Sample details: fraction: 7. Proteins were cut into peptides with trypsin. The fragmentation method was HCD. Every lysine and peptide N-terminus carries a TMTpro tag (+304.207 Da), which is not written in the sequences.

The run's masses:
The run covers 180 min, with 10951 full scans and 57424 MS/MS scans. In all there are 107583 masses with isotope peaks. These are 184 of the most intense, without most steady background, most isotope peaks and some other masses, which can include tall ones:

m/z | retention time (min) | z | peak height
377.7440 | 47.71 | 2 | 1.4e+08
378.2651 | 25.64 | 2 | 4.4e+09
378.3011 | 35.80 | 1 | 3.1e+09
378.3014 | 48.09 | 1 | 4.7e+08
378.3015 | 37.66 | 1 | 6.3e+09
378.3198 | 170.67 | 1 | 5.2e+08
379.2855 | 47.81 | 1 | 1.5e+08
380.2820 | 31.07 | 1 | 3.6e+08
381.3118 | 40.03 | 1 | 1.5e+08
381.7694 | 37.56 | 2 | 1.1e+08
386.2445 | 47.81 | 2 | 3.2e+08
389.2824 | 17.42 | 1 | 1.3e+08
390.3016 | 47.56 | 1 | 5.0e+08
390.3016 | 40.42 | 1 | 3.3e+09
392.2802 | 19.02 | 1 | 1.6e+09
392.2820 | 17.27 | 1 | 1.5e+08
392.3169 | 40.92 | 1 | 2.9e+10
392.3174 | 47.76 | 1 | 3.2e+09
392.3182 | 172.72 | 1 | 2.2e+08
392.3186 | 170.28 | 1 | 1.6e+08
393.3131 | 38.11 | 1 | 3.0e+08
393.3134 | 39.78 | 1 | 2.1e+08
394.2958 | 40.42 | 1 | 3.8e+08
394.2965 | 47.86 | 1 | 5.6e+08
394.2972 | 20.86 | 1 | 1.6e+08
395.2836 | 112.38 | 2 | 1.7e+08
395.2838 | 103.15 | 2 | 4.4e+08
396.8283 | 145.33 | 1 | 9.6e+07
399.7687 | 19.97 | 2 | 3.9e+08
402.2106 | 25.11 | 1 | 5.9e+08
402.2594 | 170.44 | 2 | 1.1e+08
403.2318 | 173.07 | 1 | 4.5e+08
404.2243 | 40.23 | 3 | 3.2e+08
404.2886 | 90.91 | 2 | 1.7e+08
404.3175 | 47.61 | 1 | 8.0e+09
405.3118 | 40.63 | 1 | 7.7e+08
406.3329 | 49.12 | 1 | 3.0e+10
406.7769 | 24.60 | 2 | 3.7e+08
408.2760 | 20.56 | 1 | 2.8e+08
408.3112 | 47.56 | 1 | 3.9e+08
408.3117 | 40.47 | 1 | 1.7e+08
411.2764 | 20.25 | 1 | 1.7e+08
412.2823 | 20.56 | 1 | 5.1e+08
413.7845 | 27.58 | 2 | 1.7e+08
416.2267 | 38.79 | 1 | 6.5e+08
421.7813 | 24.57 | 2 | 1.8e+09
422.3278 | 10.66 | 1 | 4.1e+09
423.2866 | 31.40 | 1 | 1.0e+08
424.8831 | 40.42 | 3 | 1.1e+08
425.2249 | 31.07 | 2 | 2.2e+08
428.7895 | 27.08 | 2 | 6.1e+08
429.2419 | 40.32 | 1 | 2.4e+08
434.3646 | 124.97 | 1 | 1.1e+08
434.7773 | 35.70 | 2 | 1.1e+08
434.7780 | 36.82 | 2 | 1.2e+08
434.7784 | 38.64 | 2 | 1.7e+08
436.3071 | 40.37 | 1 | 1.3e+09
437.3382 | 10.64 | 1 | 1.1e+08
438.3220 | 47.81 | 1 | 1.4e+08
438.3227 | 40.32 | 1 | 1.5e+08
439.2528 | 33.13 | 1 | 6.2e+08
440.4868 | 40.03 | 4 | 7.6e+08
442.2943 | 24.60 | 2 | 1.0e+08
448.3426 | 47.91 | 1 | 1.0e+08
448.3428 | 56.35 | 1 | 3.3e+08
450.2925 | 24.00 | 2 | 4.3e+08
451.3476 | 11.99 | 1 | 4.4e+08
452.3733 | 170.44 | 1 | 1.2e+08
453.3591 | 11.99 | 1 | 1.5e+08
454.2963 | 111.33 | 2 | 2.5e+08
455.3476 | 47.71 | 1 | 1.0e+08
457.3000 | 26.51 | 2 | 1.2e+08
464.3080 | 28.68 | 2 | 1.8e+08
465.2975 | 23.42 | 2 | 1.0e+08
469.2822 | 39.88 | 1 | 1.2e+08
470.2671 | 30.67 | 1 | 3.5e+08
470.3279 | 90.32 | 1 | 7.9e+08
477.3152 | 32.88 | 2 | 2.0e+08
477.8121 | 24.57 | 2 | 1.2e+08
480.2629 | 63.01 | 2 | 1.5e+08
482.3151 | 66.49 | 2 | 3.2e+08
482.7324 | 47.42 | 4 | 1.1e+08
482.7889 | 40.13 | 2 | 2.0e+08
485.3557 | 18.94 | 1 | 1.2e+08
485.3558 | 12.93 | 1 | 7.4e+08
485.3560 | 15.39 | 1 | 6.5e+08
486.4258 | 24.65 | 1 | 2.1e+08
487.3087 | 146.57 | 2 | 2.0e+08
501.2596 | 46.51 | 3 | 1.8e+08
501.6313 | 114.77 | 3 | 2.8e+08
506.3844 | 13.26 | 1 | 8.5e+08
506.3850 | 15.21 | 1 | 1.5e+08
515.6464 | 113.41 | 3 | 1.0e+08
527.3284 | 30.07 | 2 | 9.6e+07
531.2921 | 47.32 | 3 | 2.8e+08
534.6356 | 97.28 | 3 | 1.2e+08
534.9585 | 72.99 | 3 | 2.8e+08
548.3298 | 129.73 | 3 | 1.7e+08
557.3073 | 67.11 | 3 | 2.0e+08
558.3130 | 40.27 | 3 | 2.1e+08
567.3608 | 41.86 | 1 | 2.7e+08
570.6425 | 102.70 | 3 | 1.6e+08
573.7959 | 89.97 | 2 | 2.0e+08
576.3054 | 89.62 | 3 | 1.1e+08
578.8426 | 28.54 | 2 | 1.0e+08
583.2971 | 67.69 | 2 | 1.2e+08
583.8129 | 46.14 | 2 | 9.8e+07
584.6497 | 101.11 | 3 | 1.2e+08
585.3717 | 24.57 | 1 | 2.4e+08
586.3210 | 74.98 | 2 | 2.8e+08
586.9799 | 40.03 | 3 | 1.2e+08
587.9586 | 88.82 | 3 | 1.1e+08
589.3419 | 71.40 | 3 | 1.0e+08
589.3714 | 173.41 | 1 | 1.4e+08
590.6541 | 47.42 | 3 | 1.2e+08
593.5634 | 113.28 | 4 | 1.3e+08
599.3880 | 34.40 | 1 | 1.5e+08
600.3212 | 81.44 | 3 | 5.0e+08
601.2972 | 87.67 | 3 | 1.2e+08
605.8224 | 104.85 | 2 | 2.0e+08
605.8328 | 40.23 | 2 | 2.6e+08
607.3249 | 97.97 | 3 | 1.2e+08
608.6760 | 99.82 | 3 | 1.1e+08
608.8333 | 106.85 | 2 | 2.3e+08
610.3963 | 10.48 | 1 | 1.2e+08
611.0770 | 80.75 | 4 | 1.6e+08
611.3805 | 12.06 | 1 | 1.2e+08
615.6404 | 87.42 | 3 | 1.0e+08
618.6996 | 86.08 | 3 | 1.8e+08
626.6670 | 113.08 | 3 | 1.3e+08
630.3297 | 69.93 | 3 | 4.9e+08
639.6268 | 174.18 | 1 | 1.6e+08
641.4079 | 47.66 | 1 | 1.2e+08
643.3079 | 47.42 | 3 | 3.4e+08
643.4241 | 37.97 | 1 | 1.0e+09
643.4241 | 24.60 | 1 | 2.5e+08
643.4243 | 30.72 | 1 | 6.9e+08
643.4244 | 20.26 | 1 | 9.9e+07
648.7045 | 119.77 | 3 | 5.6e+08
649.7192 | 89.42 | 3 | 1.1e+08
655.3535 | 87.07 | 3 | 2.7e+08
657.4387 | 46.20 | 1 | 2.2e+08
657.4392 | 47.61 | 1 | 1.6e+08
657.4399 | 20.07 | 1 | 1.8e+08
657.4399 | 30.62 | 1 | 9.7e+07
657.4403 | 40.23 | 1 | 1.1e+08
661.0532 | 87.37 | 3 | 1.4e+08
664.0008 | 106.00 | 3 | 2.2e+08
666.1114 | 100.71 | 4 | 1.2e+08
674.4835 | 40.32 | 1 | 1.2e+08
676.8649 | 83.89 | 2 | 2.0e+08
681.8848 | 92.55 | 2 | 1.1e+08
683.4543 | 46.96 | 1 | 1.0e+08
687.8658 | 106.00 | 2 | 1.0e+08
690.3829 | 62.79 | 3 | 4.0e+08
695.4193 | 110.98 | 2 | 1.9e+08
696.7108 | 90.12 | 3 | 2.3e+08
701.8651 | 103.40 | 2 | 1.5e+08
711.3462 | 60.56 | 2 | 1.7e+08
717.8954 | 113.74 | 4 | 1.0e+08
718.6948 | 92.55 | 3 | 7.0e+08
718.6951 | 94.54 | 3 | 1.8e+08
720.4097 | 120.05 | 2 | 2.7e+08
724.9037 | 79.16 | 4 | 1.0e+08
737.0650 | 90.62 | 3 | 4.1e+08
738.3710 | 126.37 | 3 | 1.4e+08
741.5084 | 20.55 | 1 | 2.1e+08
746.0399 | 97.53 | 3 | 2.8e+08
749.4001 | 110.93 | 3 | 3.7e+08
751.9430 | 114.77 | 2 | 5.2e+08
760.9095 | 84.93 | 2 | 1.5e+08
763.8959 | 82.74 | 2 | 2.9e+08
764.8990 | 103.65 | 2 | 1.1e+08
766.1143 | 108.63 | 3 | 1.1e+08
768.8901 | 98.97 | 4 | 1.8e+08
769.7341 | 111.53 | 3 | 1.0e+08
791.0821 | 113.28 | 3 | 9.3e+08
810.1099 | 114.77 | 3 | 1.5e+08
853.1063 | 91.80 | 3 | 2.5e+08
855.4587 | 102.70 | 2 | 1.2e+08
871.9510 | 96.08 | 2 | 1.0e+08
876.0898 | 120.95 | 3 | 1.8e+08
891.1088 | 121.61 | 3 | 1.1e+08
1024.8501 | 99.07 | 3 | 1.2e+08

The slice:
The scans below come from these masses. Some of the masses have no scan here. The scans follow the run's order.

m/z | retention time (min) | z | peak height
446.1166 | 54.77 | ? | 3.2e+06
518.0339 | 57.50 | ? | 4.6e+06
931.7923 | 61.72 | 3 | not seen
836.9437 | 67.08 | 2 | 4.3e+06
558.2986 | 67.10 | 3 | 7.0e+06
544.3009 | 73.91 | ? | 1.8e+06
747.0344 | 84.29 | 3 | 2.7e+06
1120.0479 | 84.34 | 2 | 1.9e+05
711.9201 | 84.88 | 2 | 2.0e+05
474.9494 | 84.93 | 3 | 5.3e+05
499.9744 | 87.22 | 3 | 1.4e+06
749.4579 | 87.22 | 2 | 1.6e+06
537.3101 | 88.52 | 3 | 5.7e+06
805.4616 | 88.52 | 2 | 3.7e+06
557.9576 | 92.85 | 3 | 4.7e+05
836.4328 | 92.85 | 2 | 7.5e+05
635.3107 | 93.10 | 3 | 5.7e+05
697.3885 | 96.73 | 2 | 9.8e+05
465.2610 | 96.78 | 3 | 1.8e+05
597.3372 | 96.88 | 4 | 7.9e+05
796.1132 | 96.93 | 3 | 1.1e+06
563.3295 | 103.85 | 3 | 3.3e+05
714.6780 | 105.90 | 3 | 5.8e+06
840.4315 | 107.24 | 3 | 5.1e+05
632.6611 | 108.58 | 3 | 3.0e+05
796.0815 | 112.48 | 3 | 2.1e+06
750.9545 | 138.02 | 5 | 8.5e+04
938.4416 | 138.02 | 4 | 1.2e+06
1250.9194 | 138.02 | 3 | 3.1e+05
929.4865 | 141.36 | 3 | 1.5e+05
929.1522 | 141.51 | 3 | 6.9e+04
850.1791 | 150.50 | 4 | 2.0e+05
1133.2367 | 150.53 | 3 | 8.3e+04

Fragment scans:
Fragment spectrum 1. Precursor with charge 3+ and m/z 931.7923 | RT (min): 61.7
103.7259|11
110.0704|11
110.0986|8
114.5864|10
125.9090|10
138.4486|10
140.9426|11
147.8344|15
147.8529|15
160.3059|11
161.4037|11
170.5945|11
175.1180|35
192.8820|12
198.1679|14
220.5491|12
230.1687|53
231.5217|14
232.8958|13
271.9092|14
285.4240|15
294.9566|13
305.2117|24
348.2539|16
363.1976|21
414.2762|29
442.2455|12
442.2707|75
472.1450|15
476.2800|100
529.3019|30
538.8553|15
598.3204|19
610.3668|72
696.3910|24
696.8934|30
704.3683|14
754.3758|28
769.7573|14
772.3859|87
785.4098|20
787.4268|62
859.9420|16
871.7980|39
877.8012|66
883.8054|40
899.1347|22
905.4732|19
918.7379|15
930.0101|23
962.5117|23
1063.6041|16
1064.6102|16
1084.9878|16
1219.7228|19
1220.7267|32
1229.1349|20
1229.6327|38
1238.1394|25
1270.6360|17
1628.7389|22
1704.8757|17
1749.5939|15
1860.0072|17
Assigned peaks:
175.1180,y1 +R
363.1976,y3 +ST
476.2800,y4 +L
787.4268,y7 +PVD
1219.7228,y8 +K
610.3668,y8^2
442.2707,b1 +H
529.3019,b2 +S
598.3204,b3-H2O
772.3859,b5-H3PO4
414.2762,a1
110.0704,imm. H
305.2117,whole tag
1220.7267,y8+i
Assignment: HSSSS(+79.97)PVSGTM(+15.99)DKPVDLSTR via the M+1 peak, probability 0.50 / HSSS(+79.97)SPVSGTM(+15.99)DKPVDLSTR via the M+1 peak, probability 0.20 / HSS(+79.97)SSPVSGTM(+15.99)DKPVDLSTR via the M+1 peak, probability 0.20
The site of the modification is ambiguous.

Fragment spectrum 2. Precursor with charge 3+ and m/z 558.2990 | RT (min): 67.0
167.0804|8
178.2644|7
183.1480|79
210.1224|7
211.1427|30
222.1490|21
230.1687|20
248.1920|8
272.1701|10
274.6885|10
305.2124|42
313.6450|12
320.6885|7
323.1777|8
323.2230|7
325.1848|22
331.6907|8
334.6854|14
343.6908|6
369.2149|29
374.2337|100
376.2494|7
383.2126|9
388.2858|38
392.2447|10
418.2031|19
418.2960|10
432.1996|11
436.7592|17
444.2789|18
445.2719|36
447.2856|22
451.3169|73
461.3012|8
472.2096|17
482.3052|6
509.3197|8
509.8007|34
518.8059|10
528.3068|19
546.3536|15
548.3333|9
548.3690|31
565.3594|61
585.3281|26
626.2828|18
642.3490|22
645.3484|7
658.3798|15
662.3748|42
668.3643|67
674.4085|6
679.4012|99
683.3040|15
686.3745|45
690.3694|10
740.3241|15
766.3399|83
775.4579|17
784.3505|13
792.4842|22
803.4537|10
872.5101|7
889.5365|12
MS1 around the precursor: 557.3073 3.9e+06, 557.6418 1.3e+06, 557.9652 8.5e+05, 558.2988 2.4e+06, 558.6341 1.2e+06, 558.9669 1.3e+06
Assigned peaks:
451.3169,y1 +K
565.3594,y2 +N
679.4012,y3 +N
792.4842,y4 +L
889.5365,y5 +P
445.2719,y5^2
472.2096,b1 +S(+79.97)
626.2828,b3 +PG
683.3040,b4 +G
784.3505,b5 +T
548.3333,y2-NH3
662.3748,y3-NH3
331.6907,y3-NH3^2
775.4579,y4-NH3
872.5101,y5-NH3
436.7592,y5-NH3^2
528.3068,b3-H3PO4
585.3281,b4-H3PO4
686.3745,b5-H3PO4
766.3399,b5-H2O
183.1480,int PL-CO
211.1427,int PL
325.1848,int PLN
305.2124,whole tag
Assignment: S(+79.97)PGGTPLNNK, probability 0.99

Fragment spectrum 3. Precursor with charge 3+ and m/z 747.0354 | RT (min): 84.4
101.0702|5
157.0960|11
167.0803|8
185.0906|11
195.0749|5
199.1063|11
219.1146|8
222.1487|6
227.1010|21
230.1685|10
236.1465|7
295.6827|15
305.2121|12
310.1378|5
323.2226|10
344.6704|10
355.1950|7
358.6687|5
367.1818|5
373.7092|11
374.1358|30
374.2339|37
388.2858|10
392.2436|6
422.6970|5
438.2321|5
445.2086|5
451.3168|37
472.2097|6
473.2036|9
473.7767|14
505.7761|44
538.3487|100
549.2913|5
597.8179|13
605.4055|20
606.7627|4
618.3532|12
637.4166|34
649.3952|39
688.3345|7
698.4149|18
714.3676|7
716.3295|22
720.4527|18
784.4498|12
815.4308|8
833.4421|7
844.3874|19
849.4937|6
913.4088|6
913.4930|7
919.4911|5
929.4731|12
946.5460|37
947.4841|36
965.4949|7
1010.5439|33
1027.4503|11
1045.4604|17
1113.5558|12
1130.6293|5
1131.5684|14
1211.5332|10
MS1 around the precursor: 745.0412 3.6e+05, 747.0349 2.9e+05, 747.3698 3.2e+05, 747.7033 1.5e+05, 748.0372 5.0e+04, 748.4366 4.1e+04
Assigned peaks:
451.3168,y1 +K
538.3487,y2 +S
637.4166,y3 +V
784.4498,y4 +M(+15.99)
913.4930,y5 +E
1010.5439,y6 +P
505.7761,y6^2
549.2913,y7^2 +S
597.8179,y8^2 +P
472.2097,b1 +S(+79.97)
716.3295,b3 +PF
844.3874,b4 +Q
1045.4604,b6 +SN
720.4527,y4-CH4SO
849.4937,y5-CH4SO
946.5460,y6-CH4SO
473.7767,y6-CH4SO^2
1130.6293,y8-CH4SO
618.3532,b3-H3PO4
833.4421,b5-H3PO4
913.4088,b5-H2O
947.4841,b6-H3PO4
1027.4503,b6-H2O
1131.5684,b8-H3PO4
1211.5332,b8-H2O
688.3345,a3
714.3676,precursor-H3PO4^3
157.0960,int PS-CO
167.0803,int PS-H2O
185.0906,int PS
199.1063,int PE-CO
227.1010,int PE
374.1358,int PEM(+15.99)
473.2036,int PEM(+15.99)V
101.0702,imm. Q
305.2121,whole tag
Assignment: S(+79.97)PFQSNPSPEM(+15.99)VSK, probability 0.99

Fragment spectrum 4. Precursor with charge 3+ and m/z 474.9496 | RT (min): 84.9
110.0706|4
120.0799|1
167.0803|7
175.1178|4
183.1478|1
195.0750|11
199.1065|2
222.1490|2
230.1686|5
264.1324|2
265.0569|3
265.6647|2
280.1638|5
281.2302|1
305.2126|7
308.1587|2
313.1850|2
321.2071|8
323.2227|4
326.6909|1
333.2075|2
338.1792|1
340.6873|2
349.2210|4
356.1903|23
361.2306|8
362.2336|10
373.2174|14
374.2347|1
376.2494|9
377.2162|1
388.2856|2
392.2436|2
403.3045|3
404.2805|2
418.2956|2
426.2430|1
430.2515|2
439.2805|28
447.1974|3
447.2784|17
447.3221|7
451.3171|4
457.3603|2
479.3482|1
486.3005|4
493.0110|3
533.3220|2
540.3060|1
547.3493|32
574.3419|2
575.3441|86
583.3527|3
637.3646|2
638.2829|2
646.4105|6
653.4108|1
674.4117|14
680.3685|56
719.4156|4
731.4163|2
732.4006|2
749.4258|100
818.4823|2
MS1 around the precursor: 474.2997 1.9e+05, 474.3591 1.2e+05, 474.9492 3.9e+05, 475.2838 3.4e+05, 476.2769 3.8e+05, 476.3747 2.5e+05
Assigned peaks:
175.1178,y1 +R
373.2174,y3 +PT
486.3005,y4 +L
583.3527,y5 +P
326.6909,y6^2 +S(-18.01)
749.4258,y7 +P
362.2336,b1 +G
575.3441,b3 +NV
674.4117,b4 +V
356.1903,y3-NH3
731.4163,y7-H2O
732.4006,y7-NH3
547.3493,a3
167.0803,int PS(-18.01)
199.1065,int PT
264.1324,int PS(-18.01)P
280.1638,int S(-18.01)PL
313.1850,int NVV
377.2162,int PS(-18.01)PL
305.2126,whole tag
Assignment: GNVVPS(-18.01)PLPTR, probability 0.90

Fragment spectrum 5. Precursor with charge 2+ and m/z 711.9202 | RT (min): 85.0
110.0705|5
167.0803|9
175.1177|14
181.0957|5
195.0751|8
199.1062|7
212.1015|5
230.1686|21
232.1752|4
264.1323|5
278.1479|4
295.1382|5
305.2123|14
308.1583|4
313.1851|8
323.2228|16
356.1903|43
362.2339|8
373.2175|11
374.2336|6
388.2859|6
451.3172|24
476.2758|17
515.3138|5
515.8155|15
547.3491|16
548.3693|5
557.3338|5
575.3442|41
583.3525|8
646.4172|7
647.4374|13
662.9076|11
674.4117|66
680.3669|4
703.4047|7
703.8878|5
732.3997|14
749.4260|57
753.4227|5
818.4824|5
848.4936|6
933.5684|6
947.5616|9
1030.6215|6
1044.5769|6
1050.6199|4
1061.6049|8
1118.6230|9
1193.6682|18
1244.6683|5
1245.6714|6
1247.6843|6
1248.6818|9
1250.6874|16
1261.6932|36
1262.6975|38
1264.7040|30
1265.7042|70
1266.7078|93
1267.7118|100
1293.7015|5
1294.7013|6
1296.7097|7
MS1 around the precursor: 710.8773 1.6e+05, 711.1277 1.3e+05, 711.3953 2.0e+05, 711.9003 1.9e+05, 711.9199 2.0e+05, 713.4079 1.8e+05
The same neutral mass as scan 4, at another charge and at about the same time. Recurring here: that scan's b1, b3, b4, y1, y3, y5 and y7.
Assigned peaks:
175.1177,y1 +R
373.2175,y3 +PT
583.3525,y5 +PL
749.4260,y7 +PS(-18.01)
848.4936,y8 +V
947.5616,y9 +V
1061.6049,y10 +N
362.2339,b1 +G
476.2758,b2 +N
575.3442,b3 +V
674.4117,b4 +V
1050.6199,b8
356.1903,y3-NH3
732.3997,y7-NH3
1044.5769,y10-NH3
557.3338,b3-H2O
547.3491,a3
646.4172,a4
703.4047,precursor-NH3^2
264.1323,int PS(-18.01)P
313.1851,int NVV
305.2123,whole tag
Assignment: GNVVPS(-18.01)PLPTR, probability 0.90

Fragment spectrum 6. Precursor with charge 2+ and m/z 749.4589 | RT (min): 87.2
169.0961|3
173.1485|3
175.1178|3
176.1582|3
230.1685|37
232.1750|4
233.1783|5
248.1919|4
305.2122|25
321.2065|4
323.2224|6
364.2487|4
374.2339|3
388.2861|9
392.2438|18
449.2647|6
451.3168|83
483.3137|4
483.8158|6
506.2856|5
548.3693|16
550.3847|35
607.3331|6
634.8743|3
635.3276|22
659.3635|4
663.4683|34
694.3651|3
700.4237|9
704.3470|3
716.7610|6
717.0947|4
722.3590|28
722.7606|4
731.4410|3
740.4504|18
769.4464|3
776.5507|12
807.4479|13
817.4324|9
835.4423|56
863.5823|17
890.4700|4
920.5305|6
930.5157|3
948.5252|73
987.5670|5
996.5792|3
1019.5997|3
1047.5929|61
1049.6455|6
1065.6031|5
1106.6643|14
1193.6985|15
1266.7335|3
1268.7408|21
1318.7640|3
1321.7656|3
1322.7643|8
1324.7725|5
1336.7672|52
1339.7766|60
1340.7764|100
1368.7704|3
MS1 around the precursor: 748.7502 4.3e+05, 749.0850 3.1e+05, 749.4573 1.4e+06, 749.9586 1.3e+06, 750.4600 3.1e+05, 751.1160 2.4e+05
Assigned peaks:
451.3168,y1 +K
550.3847,y2 +V
663.4683,y3 +L
776.5507,y4 +L
863.5823,y5 +S
1049.6455,y7 +GE
1106.6643,y8 +G
392.2438,b1 +S
449.2647,b2 +G
506.2856,b3 +G
635.3276,b4 +E
722.3590,b5 +S
835.4423,b6 +L
948.5252,b7 +L
1047.5929,b8 +V
704.3470,b5-H2O
817.4324,b6-H2O
930.5157,b7-H2O
364.2487,a1
607.3331,a4
694.3651,a5
807.4479,a6
920.5305,a7
1019.5997,a8
740.4504,precursor-H2O^2
305.2122,whole tag
Assignment: SGGESLLVK, probability 0.99

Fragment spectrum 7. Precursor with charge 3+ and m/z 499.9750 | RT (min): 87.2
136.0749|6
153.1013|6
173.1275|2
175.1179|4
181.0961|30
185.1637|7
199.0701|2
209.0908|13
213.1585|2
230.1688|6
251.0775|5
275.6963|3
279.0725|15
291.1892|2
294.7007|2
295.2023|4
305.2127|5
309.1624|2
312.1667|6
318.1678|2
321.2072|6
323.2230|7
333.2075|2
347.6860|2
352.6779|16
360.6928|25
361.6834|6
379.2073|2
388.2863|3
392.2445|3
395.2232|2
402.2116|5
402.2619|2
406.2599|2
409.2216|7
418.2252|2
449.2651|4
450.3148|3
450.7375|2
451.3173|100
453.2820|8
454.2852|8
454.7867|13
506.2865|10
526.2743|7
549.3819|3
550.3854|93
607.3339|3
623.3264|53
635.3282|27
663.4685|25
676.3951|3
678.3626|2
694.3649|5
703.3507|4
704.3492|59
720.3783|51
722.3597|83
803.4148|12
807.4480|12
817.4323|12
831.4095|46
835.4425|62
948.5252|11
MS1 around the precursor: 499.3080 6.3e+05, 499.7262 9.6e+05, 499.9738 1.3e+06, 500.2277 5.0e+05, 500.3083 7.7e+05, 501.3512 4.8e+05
Same neutral mass as scan 6, at another charge and at about the same time. Shared peaks include scan 6's b3, b4, b5, b6, b7, y1, y2 and y3.
Assigned peaks:
451.3173,y1 +K
550.3854,y2 +V
275.6963,y2^2
663.4685,y3 +L
392.2445,b1 +S
449.2651,b2 +G
506.2865,b3 +G
635.3282,b4 +E
722.3597,b5 +S
835.4425,b6 +L
948.5252,b7 +L
704.3492,b5-H2O
817.4323,b6-H2O
607.3339,a4
694.3649,a5
807.4480,a6
185.1637,int LV-CO
213.1585,int LV
305.2127,whole tag
Assignment: SGGESLLVK, probability 0.99

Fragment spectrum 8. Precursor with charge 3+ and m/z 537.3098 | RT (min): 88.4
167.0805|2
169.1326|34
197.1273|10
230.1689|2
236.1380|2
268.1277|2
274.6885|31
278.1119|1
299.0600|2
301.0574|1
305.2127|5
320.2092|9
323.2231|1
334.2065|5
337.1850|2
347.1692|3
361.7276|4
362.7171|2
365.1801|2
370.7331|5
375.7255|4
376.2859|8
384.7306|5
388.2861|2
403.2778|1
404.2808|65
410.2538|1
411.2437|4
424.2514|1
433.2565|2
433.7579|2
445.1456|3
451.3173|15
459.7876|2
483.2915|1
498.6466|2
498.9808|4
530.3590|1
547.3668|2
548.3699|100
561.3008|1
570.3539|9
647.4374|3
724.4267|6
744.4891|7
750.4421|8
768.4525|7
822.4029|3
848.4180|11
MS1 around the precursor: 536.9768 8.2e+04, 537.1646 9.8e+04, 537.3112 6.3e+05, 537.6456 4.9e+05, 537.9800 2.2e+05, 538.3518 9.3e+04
Assigned peaks:
451.3173,y1 +K
548.3699,y2 +P
274.6885,y2^2
647.4374,y3 +V
744.4891,y4 +P
404.2808,b1 +V
530.3590,y2-H2O
570.3539,b3-H3PO4
768.4525,b5-H3PO4
848.4180,b5-H2O
376.2859,a1
169.1326,int PV-CO
197.1273,int PV
305.2127,whole tag
Assignment: VPS(+79.97)PTPVPK, probability 0.95

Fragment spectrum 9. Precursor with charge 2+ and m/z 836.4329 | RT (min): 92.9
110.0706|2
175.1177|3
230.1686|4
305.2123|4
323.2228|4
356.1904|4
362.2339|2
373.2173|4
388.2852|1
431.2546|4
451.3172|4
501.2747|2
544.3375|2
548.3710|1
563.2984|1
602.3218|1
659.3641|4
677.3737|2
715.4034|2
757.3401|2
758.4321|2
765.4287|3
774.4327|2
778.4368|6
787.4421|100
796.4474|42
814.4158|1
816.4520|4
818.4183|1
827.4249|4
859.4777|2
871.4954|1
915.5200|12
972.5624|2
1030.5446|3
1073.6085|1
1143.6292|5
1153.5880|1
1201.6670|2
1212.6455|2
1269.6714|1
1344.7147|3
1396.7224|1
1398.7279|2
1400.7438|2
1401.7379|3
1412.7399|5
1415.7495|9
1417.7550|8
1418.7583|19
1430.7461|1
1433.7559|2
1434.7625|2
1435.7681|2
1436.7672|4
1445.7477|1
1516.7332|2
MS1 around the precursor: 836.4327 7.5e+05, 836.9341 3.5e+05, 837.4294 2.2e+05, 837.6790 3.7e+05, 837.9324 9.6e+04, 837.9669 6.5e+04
Assigned peaks:
175.1177,y1 +R
373.2173,y3 +PT
501.2747,y4 +Q
602.3218,y5 +T
715.4034,y6 +L
816.4520,y7 +T
915.5200,y8 +V
1030.5446,y9 +D
1143.6292,y10 +L
362.2339,b1 +G
757.3401,b4 +S(+79.97)LD
356.1904,y3-NH3
1212.6455,y11-H3PO4
431.2546,b2-H3PO4
544.3375,b3-H3PO4
659.3641,b4-H3PO4
758.4321,b5-H3PO4
859.4777,b6-H3PO4
972.5624,b7-H3PO4
1073.6085,b8-H3PO4
1201.6670,b9-H3PO4
787.4421,precursor-H3PO4^2
827.4249,precursor-H2O^2
305.2123,whole tag
Assignment: GS(+79.97)LDVTLTQPTR, probability 0.99

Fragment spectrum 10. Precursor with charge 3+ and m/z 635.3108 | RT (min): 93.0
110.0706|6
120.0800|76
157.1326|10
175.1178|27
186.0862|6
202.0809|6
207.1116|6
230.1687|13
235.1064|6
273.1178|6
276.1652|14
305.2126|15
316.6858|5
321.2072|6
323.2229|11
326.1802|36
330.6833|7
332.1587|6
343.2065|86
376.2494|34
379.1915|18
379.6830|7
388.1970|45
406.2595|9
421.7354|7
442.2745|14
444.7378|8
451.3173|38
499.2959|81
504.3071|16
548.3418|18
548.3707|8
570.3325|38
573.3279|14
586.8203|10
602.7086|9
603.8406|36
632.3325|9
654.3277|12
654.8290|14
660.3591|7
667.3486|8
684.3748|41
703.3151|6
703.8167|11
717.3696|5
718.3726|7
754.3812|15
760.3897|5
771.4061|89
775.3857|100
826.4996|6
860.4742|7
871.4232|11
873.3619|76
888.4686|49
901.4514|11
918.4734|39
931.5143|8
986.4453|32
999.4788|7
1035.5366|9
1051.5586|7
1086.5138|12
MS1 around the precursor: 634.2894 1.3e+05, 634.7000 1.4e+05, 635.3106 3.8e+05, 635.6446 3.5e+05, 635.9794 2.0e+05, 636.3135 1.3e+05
Assigned peaks:
175.1178,y1 +R
343.2065,y3 +PA
442.2745,y4 +V
499.2959,y5 +G
570.3325,y6 +A
684.3748,y7 +N
771.4061,y8 +S
918.4734,y9 +F
376.2494,b1 +A
504.3071,b2 +Q
873.3619,b5 +S(+79.97)SD
986.4453,b6 +L
326.1802,y3-NH3
667.3486,y7-NH3
754.3812,y8-NH3
901.4514,y9-NH3
573.3279,b3-H3PO4
660.3591,b4-H3PO4
775.3857,b5-H3PO4
888.4686,b6-H3PO4
1035.5366,b7-H3PO4
186.0862,int NA
202.0809,int SN
207.1116,int FS-CO
235.1064,int FS
273.1178,int SNA
120.0800,imm. F
305.2126,whole tag
Assignment: AQS(+79.97)SDLFSNAGVPAR, probability 0.80 / AQSS(+79.97)DLFSNAGVPAR, probability 0.20
The site of the modification is ambiguous.

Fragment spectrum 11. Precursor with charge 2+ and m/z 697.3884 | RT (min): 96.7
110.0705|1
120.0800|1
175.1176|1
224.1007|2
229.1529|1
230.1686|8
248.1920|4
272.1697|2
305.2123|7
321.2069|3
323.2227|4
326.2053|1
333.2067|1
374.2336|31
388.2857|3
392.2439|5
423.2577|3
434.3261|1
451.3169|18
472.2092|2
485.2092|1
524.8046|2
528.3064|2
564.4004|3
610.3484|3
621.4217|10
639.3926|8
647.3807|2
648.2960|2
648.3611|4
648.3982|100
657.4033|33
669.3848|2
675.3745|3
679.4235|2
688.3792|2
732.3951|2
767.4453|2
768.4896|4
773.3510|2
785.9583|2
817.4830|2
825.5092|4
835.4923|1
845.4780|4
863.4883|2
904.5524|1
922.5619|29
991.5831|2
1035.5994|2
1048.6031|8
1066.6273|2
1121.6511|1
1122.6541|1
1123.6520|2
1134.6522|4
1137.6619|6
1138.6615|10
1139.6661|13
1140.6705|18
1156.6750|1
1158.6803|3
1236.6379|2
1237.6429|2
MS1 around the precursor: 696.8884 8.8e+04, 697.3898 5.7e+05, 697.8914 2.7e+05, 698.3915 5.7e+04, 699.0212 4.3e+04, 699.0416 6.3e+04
Assigned peaks:
451.3169,y1 +K
564.4004,y2 +I
621.4217,y3 +G
768.4896,y4 +F
825.5092,y5 +G
922.5619,y6 +P
472.2092,b1 +S(+79.97)
773.3510,b4 +PGF
528.3064,b3-H3PO4
675.3745,b4-H3PO4
732.3951,b5-H3PO4
845.4780,b6-H3PO4
648.3982,precursor-H3PO4^2
688.3792,precursor-H2O^2
120.0800,imm. F
305.2123,whole tag
Assignment: S(+79.97)PGFGIK, probability 0.99

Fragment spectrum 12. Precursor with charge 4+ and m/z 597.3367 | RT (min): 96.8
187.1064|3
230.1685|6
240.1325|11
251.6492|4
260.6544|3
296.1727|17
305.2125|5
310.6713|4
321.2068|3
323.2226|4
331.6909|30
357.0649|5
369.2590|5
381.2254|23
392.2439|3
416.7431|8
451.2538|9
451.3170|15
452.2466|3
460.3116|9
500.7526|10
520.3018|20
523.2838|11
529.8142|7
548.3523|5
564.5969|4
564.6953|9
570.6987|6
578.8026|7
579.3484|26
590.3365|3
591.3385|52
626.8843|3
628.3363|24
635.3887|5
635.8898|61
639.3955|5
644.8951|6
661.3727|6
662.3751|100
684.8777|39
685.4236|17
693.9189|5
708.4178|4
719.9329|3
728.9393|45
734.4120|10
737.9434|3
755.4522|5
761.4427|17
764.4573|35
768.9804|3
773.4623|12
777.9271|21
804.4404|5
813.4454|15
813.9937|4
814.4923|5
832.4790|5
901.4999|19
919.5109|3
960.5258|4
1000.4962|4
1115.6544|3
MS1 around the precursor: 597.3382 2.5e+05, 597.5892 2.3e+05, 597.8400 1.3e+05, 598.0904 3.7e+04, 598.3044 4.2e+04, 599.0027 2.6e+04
Assigned peaks:
451.3170,y1 +K
639.3955,y3 +ST
1000.4962,y6 +PPS(+79.97)
500.7526,y6^2
578.8026,y7^2 +R
628.3363,y8^2 +V
684.8777,y9^2 +I
734.4120,y10^2 +V
777.9271,y11^2 +S
813.4454,y12^2 +A
392.2439,b1 +S
520.3018,b2 +Q
591.3385,b3 +A
662.3751,b4 +A
761.4427,b5 +V
832.4790,b6 +A
919.5109,b7 +S
693.9189,b11^2
708.4178,y4-H3PO4
529.8142,y7-H3PO4^2
579.3484,y8-H3PO4^2
635.8898,y9-H3PO4^2
685.4236,y10-H3PO4^2
728.9393,y11-H3PO4^2
764.4573,y12-H3PO4^2
804.4404,y12-H2O^2
813.9937,y13-H3PO4^2
901.4999,b7-H2O
187.1064,int SV
369.2590,int IVR
305.2125,whole tag
814.4923,y13-H3PO4^2+i
Assignment: SQAAVASVIVRPPS(+79.97)STK, probability 0.85 / SQAAVASVIVRPPSST(+79.97)K, probability 0.05 / SQAAVASVIVRPPSS(+79.97)TK, probability 0.05
The site of the modification is ambiguous.

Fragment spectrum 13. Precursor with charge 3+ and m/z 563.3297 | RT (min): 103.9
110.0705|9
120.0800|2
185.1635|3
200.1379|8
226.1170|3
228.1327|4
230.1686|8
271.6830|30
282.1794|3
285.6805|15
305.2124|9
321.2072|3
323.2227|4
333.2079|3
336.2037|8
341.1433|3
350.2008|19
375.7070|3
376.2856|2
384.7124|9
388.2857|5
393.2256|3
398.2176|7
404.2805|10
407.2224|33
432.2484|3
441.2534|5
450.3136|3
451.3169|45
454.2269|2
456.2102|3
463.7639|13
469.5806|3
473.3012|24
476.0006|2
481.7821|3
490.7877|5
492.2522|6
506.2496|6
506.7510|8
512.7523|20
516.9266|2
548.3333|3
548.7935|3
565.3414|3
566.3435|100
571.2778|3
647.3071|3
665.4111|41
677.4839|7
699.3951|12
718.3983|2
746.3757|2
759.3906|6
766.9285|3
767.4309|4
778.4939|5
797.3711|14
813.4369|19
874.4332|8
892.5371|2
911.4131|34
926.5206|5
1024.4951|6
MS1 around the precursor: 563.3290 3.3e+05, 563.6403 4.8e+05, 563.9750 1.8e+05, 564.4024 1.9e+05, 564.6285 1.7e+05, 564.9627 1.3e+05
Assigned peaks:
451.3169,y1 +K
677.4839,y3 +LL
404.2805,b1 +V
647.3071,b2 +Y(+79.97)
746.3757,b3 +V
874.4332,b4 +Q
506.2496,b5^2 +H
376.2856,a1
110.0705,imm. H
305.2124,whole tag
506.7510,b5^2+i
Assignment: VY(+79.97)VQHLLK, probability 0.75

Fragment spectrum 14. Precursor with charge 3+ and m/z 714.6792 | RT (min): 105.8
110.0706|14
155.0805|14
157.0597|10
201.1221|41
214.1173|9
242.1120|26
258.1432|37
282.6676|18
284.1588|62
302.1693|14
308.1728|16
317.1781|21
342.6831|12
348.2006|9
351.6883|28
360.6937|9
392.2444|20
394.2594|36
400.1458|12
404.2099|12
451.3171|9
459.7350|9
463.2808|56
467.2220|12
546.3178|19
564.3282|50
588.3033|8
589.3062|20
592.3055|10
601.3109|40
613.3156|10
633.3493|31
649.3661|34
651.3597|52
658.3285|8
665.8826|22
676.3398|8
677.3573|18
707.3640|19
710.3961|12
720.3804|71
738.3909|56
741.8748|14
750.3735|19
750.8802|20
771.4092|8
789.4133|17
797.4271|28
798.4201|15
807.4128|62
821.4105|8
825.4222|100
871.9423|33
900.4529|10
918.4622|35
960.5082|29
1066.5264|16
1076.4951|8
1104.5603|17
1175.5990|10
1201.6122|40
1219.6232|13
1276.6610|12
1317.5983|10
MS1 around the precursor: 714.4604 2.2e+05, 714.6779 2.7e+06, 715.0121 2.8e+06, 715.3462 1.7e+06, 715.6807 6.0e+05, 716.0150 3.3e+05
Assigned peaks:
400.1458,y3 +TS(+79.97)L
1076.4951,y9
1317.5983,y12 +PGS
392.2444,b1 +S
463.2808,b2 +A
564.3282,b3 +T
651.3597,b4 +S
738.3909,b5 +S
825.4222,b6 +S
1066.5264,b9 +PGS
1276.6610,b11 +PL
707.3640,b12^2 +H
750.8802,b13^2 +S
871.9423,b15^2 +LE
201.1221,y2-H3PO4
302.1693,y3-H3PO4
1219.6232,y12-H3PO4
546.3178,b3-H2O
633.3493,b4-H2O
720.3804,b5-H2O
741.8748,b13-H2O^2
798.4201,b14-H2O^2
710.3961,a5
797.4271,a6
155.0805,int PG
242.1120,int SPG
348.2006,int PLH
467.2220,int HSLE
589.3062,int PGSPLH
677.3573,int PLHSLE
110.0706,imm. H
Assignment: SATSSSPGSPLHSLETS(+79.97)L, probability 0.55 / SATSSSPGSPIHSLETS(+79.97)L, probability 0.30 / SATSSSPGSPIHS(+79.97)LETSL, probability 0.10

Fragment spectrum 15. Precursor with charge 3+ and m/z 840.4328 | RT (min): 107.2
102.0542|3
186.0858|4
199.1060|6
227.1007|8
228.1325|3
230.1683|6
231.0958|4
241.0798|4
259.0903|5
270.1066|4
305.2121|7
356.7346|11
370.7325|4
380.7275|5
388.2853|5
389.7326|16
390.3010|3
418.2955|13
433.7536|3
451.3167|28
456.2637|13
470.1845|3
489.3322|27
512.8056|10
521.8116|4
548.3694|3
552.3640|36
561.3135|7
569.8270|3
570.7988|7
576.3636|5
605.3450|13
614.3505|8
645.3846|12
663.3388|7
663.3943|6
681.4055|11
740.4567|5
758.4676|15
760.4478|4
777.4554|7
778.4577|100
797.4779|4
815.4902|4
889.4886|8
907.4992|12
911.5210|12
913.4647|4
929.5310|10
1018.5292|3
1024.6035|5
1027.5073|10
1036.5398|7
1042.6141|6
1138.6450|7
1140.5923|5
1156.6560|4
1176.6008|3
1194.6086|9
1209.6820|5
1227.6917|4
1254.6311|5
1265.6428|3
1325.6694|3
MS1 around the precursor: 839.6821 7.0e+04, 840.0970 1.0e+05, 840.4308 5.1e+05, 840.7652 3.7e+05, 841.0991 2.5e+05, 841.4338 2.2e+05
Assigned peaks:
451.3167,y1 +K
552.3640,y2 +T
681.4055,y3 +E
778.4577,y4 +P
389.7326,y4^2
907.4992,y5 +E
1036.5398,y6 +E
1194.6086,y8 +GT
1265.6428,y9 +A
418.2955,b1 +L
489.3322,b2 +A
576.3636,b3 +S
913.4647,b6 +S(+79.97)LG
1027.5073,b7 +N
1140.5923,b8 +L
1254.6311,b9 +N
1325.6694,b10 +A
663.3943,y3-H2O
760.4478,y4-H2O
380.7275,y4-H2O^2
889.4886,y5-H2O
1018.5292,y6-H2O
1176.6008,y8-H2O
645.3846,b4-H3PO4
758.4676,b5-H3PO4
815.4902,b6-H3PO4
929.5310,b7-H3PO4
1042.6141,b8-H3PO4
1156.6560,b9-H3PO4
1227.6917,b10-H3PO4
390.3010,a1
548.3694,a3
186.0858,int NA
199.1060,int EP-CO
227.1007,int EP
228.1325,int NL
231.0958,int TE
241.0798,int EE-H2O
259.0903,int EE
102.0542,imm. E
305.2121,whole tag
Assignment: LASS(+79.97)LGNLNAGTEEPETK, probability 0.95

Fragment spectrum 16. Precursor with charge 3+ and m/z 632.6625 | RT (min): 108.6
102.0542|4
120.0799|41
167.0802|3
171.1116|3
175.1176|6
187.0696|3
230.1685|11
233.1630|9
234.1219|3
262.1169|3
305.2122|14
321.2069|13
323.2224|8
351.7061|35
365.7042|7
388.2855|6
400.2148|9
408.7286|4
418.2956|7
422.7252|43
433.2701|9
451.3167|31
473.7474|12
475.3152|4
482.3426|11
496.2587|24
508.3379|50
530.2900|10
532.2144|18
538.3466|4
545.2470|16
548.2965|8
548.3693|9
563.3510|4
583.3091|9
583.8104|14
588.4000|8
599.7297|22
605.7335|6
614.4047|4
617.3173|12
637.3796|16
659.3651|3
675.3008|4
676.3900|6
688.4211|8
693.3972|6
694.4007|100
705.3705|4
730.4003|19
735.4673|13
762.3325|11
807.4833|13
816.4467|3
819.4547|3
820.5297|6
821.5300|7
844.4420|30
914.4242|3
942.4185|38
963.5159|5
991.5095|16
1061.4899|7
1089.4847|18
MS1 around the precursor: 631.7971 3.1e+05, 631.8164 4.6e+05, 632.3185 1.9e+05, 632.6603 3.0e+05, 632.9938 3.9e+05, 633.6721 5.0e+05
Assigned peaks:
451.3167,y1 +K
508.3379,y2 +G
637.3796,y3 +E
694.4007,y4 +G
807.4833,y5 +I
433.2701,b1 +Q
548.2965,b2 +D
942.4185,b5 +S(+79.97)LN
1089.4847,b6 +F
676.3900,y4-H2O
530.2900,b2-H2O
617.3173,b3-H3PO4
730.4003,b4-H3PO4
844.4420,b5-H3PO4
991.5095,b6-H3PO4
914.4242,a5
1061.4899,a6
171.1116,int IG
187.0696,int GE
234.1219,int NF-CO
262.1169,int NF
102.0542,imm. E
120.0799,imm. F
305.2122,whole tag
Assignment: QDS(+79.97)LNFIGEGK, probability 0.99

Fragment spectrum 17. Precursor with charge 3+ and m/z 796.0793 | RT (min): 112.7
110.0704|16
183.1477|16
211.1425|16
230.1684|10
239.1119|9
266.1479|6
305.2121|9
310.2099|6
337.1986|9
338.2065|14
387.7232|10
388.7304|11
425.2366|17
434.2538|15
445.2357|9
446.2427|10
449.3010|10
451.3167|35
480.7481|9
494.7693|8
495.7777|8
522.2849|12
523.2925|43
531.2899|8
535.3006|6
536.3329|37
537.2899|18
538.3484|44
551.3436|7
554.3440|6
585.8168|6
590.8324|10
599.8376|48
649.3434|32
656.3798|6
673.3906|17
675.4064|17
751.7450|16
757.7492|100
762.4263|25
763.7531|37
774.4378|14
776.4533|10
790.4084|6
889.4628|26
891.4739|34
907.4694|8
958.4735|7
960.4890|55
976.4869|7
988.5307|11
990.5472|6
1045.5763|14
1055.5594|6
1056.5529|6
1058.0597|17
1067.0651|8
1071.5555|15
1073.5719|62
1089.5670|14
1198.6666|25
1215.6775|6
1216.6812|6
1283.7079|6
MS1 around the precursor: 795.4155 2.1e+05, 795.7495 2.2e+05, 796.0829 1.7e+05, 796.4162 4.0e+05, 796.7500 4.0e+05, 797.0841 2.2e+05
Assigned peaks: no ion series assigned
Assignment: unidentified

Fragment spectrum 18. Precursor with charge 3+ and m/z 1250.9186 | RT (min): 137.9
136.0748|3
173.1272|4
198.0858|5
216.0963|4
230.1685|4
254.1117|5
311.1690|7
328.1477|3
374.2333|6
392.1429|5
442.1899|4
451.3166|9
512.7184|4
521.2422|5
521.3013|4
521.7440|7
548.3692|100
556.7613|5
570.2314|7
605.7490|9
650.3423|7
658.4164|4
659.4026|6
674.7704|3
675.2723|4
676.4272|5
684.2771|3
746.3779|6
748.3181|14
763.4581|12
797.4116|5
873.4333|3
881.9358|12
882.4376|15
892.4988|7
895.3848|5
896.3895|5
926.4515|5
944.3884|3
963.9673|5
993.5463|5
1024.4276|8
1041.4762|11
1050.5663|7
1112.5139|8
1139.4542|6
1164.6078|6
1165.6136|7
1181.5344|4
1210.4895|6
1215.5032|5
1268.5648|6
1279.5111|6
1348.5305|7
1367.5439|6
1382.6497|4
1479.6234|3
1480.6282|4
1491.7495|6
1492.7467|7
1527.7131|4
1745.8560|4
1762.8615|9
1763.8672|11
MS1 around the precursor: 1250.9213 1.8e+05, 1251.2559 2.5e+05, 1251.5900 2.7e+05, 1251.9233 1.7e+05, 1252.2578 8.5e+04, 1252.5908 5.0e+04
Assigned peaks:
451.3166,y1 +K
548.3692,y2 +P
676.4272,y3 +Q
763.4581,y4 +S
892.4988,y5 +E
993.5463,y6 +T
1050.5663,y7 +G
1164.6078,y8 +N
1491.7495,y11 +PTE
746.3779,y11^2
1762.8615,y14 +PSS
881.9358,y14^2
748.3181,b3 +S(+79.97)FE
895.3848,b4 +F
1024.4276,b5 +E
1139.4542,b6 +D
1210.4895,b7 +A
658.4164,y3-H2O
659.4026,y3-NH3
521.3013,b2-H3PO4
650.3423,b3-H3PO4
797.4116,b4-H3PO4
926.4515,b5-H3PO4
1041.4762,b6-H3PO4
1112.5139,b7-H3PO4
1279.5111,b8-H2O
1479.6234,b10-H2O
1527.7131,b11-H3PO4
198.0858,int QS-H2O
216.0963,int QS
328.1477,int PTE
392.1429,int FED
442.1899,int PTEN
136.0748,imm. Y
882.4376,y14^2+i
896.3895,b4+i
1165.6136,y8+i
1480.6282,b10-H2O+i
1492.7467,y11+i
1763.8672,y14+i
Assignment: S(+79.97)FEFEDASSLQSLYPSSPTENGTESQPK, probability 0.98

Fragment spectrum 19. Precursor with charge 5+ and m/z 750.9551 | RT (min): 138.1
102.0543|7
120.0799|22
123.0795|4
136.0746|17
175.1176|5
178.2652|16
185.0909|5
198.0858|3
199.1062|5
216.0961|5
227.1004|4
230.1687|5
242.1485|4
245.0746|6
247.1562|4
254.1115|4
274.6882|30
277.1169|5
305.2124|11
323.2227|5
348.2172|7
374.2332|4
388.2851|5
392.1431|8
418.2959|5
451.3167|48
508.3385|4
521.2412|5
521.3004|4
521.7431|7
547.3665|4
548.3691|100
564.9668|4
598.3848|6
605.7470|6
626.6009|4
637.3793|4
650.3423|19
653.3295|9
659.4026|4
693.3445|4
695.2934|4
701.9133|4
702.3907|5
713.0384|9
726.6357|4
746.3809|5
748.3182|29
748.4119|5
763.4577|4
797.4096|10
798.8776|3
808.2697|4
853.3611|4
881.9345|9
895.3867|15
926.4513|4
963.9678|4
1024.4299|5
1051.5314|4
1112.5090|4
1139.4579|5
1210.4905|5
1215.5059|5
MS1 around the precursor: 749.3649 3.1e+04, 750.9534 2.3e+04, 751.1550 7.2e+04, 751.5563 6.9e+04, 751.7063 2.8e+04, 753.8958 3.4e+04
The same neutral mass as scan 18, in a different charge state and at about the same time. Shared peaks include scan 18's b5, b6, b7, y1, y2, y4, y11^2 and y14^2.
Assigned peaks:
451.3167,y1 +K
548.3691,y2 +P
274.6882,y2^2
763.4577,y4 +SQ
746.3809,y11^2
881.9345,y14^2 +PSS
748.3182,b3 +S(+79.97)FE
895.3867,b4 +F
1024.4299,b5 +E
1139.4579,b6 +D
1210.4905,b7 +A
659.4026,y3-NH3
521.3004,b2-H3PO4
650.3423,b3-H3PO4
797.4096,b4-H3PO4
926.4513,b5-H3PO4
1112.5090,b7-H3PO4
185.0909,int PS
198.0858,int QS-H2O
199.1062,int PT
216.0961,int QS
242.1485,int LQ
245.0746,int ED
277.1169,int FE
392.1431,int FED
102.0543,imm. E
120.0799,imm. F
136.0746,imm. Y
305.2124,whole tag
Assignment: S(+79.97)FEFEDASSLQSLYPSSPTENGTESQPK, probability 0.85

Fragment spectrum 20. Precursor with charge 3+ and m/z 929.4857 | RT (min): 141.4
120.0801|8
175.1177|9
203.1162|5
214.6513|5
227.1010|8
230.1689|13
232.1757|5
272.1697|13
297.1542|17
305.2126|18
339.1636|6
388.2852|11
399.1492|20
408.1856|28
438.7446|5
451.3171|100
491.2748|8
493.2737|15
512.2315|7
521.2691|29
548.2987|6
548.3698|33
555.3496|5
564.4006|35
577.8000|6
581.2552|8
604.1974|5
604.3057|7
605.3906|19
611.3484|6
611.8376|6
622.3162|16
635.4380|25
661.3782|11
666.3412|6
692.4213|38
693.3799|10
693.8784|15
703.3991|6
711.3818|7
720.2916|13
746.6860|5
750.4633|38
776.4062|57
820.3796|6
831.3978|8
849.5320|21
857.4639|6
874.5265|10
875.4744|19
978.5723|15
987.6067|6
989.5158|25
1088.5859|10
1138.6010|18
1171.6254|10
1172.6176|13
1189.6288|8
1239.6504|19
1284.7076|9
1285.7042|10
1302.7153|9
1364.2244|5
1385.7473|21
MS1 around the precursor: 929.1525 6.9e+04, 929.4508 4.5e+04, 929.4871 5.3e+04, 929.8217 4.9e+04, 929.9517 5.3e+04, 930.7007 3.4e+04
Assigned peaks:
451.3171,y1 +K
548.3698,y2 +P
605.3906,y3 +G
692.4213,y4 +S
491.2748,b2 +GE
548.2987,b3 +G
661.3782,b4 +L
776.4062,b5 +D
875.4744,b6 +V
989.5158,b7 +N
1088.5859,b8 +V
1189.6288,b9 +T
1302.7153,b10 +L
874.5265,y6-H3PO4
987.6067,y7-H3PO4
1385.7473,y11-H3PO4
693.3799,y11-H3PO4^2
857.4639,b6-H2O
1171.6254,b9-H2O
1284.7076,b10-H2O
227.1010,int PE
399.1492,int PEGD
512.2315,int PEGDI
305.2126,whole tag
693.8784,y11-H3PO4^2+i
1285.7042,b10-H2O+i
Assignment: GEGLDVNVTLPEGDIS(+79.97)ISGPK via the M+1 peak, probability 0.98

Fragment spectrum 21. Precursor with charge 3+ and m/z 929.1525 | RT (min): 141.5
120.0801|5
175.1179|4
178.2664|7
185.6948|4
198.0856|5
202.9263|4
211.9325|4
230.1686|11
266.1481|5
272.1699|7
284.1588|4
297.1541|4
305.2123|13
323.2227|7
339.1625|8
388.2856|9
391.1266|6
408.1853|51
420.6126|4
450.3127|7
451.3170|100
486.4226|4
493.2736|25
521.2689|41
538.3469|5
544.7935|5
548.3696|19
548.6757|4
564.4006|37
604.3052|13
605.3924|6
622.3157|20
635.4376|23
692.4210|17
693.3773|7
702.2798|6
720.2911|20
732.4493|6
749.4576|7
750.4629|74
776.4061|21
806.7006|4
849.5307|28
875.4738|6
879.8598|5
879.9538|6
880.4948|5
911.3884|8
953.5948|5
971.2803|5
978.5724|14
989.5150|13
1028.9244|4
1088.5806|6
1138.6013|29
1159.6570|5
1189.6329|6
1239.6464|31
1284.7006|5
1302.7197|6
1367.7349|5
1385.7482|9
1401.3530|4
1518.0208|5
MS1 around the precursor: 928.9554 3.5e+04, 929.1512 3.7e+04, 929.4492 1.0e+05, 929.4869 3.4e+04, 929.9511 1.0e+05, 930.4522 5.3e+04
Assigned peaks:
451.3170,y1 +K
548.3696,y2 +P
605.3924,y3 +G
692.4210,y4 +S
776.4061,b5
875.4738,b6 +V
989.5150,b7 +N
1088.5806,b8 +V
1189.6329,b9 +T
1302.7197,b10 +L
1159.6570,y9-H3PO4
1385.7482,y11-H3PO4
693.3773,y11-H3PO4^2
1284.7006,b10-H2O
305.2123,whole tag
Assignment: GEGLDVNVTLPEGDIS(+79.97)ISGPK, probability 0.98

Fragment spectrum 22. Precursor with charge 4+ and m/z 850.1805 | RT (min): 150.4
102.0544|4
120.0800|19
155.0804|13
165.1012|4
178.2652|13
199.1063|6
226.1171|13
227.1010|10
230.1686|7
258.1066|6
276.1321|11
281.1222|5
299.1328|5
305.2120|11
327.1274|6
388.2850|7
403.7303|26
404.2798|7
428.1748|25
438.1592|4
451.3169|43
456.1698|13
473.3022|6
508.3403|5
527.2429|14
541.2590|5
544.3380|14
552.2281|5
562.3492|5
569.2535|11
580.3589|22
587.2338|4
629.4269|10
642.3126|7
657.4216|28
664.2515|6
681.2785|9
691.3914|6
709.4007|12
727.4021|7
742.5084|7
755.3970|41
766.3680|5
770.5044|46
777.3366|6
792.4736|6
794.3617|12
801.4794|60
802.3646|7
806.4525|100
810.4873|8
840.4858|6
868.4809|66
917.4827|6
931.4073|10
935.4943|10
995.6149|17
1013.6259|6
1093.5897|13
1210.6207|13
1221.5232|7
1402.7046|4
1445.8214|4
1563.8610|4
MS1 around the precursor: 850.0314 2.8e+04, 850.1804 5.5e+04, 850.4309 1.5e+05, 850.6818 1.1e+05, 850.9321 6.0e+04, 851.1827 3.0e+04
Assigned peaks:
451.3169,y1 +K
580.3589,y2 +E
709.4007,y3 +E
806.4525,y4 +P
403.7303,y4^2
935.4943,y5 +E
1210.6207,y7 +FQ
404.2798,b1 +V
642.3126,b3 +S(+79.97)A
755.3970,b4 +I
868.4809,b5 +L
1093.5897,b8 +PGA
562.3492,y2-H2O
691.3914,y3-H2O
917.4827,y5-H2O
473.3022,b2-H3PO4
544.3380,b3-H3PO4
657.4216,b4-H3PO4
770.5044,b5-H3PO4
995.6149,b8-H3PO4
1563.8610,b13-H3PO4
727.4021,a4
840.4858,a5
155.0804,int PG
199.1063,int EP-CO
226.1171,int PGA
227.1010,int EP
258.1066,int QE
276.1321,int FQ
281.1222,int PSN-H2O
299.1328,int PSN
327.1274,int PDN
428.1748,int PSNE
456.1698,int PDNE
527.2429,int PSNEV
569.2535,int PDNEL
102.0544,imm. E
120.0800,imm. F
305.2120,whole tag
Assignment: VS(+79.97)AILPGAPDNELPSNEVFQEPEEK, probability 0.98

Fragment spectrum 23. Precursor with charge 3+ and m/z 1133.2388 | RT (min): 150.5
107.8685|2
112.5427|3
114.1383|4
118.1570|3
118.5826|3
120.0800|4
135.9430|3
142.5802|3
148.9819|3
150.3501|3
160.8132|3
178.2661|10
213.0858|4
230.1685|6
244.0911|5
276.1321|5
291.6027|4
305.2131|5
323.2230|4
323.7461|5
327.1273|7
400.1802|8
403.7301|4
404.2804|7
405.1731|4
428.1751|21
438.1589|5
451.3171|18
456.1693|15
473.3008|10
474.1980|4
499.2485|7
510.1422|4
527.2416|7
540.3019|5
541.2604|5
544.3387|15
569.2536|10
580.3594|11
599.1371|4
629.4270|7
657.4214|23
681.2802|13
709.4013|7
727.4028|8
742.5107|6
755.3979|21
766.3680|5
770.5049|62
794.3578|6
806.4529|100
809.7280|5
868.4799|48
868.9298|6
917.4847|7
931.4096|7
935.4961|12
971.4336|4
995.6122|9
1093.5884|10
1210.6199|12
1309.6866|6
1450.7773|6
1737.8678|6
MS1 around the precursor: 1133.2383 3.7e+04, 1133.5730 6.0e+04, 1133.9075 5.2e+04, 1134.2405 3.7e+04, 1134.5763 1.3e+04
The same neutral mass as scan 22, at another charge and at about the same time. Shared peaks include that scan's b8, y1, y2, y3, y4, y4^2, y5 and y7.
Assigned peaks:
451.3171,y1 +K
580.3594,y2 +E
709.4013,y3 +E
806.4529,y4 +P
403.7301,y4^2
935.4961,y5 +E
1210.6199,y7 +FQ
1309.6866,y8 +V
868.9298,y12^2
404.2804,b1 +V
755.3979,b4 +S(+79.97)AI
868.4799,b5 +L
1093.5884,b8 +PGA
917.4847,y5-H2O
473.3008,b2-H3PO4
544.3387,b3-H3PO4
657.4214,b4-H3PO4
770.5049,b5-H3PO4
995.6122,b8-H3PO4
1450.7773,b12-H3PO4
727.4028,a4
213.0858,int PD
244.0911,int NE
276.1321,int FQ
327.1273,int PDN
405.1731,int FQE
428.1751,int PSNE
456.1693,int PDNE
527.2416,int PSNEV
569.2536,int PDNEL
120.0800,imm. F
305.2131,whole tag
Assignment: VS(+79.97)AILPGAPDNELPSNEVFQEPEEK, probability 0.98

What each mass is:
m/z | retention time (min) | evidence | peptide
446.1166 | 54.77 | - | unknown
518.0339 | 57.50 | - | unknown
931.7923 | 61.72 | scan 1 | HSSSS(+79.97)PVSGTM(+15.99)DKPVDLSTR via the M+1 peak (site uncertain)
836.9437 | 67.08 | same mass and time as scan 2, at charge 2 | S(+79.97)PGGTPLNNK
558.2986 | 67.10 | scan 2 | S(+79.97)PGGTPLNNK
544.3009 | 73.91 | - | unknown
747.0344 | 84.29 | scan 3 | S(+79.97)PFQSNPSPEM(+15.99)VSK
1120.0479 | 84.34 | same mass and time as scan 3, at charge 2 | S(+79.97)PFQSNPSPEM(+15.99)VSK
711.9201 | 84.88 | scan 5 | GNVVPS(-18.01)PLPTR
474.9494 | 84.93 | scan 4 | GNVVPS(-18.01)PLPTR
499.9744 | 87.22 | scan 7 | SGGESLLVK
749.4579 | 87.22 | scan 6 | SGGESLLVK
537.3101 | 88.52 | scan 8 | VPS(+79.97)PTPVPK
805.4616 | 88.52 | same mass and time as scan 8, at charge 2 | VPS(+79.97)PTPVPK
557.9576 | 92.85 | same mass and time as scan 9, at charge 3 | GS(+79.97)LDVTLTQPTR
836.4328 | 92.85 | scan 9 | GS(+79.97)LDVTLTQPTR
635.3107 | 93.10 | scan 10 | AQS(+79.97)SDLFSNAGVPAR (site uncertain)
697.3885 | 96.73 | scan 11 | S(+79.97)PGFGIK
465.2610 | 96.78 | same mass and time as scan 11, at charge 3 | S(+79.97)PGFGIK
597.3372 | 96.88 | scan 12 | SQAAVASVIVRPPS(+79.97)STK (site uncertain)
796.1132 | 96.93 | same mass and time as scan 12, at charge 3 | SQAAVASVIVRPPS(+79.97)STK (site uncertain)
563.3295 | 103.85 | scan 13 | VY(+79.97)VQHLLK (uncertain)
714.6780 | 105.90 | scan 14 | SATSSSPGSPLHSLETS(+79.97)L (site uncertain)
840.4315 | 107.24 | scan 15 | LASS(+79.97)LGNLNAGTEEPETK
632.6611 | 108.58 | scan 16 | QDS(+79.97)LNFIGEGK
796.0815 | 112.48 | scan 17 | unknown
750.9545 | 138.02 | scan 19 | S(+79.97)FEFEDASSLQSLYPSSPTENGTESQPK
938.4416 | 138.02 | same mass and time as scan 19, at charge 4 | S(+79.97)FEFEDASSLQSLYPSSPTENGTESQPK
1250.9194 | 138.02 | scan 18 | S(+79.97)FEFEDASSLQSLYPSSPTENGTESQPK
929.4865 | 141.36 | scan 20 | GEGLDVNVTLPEGDIS(+79.97)ISGPK via the M+1 peak
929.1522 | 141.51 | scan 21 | GEGLDVNVTLPEGDIS(+79.97)ISGPK
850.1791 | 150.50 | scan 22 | VS(+79.97)AILPGAPDNELPSNEVFQEPEEK
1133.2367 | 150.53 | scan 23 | VS(+79.97)AILPGAPDNELPSNEVFQEPEEK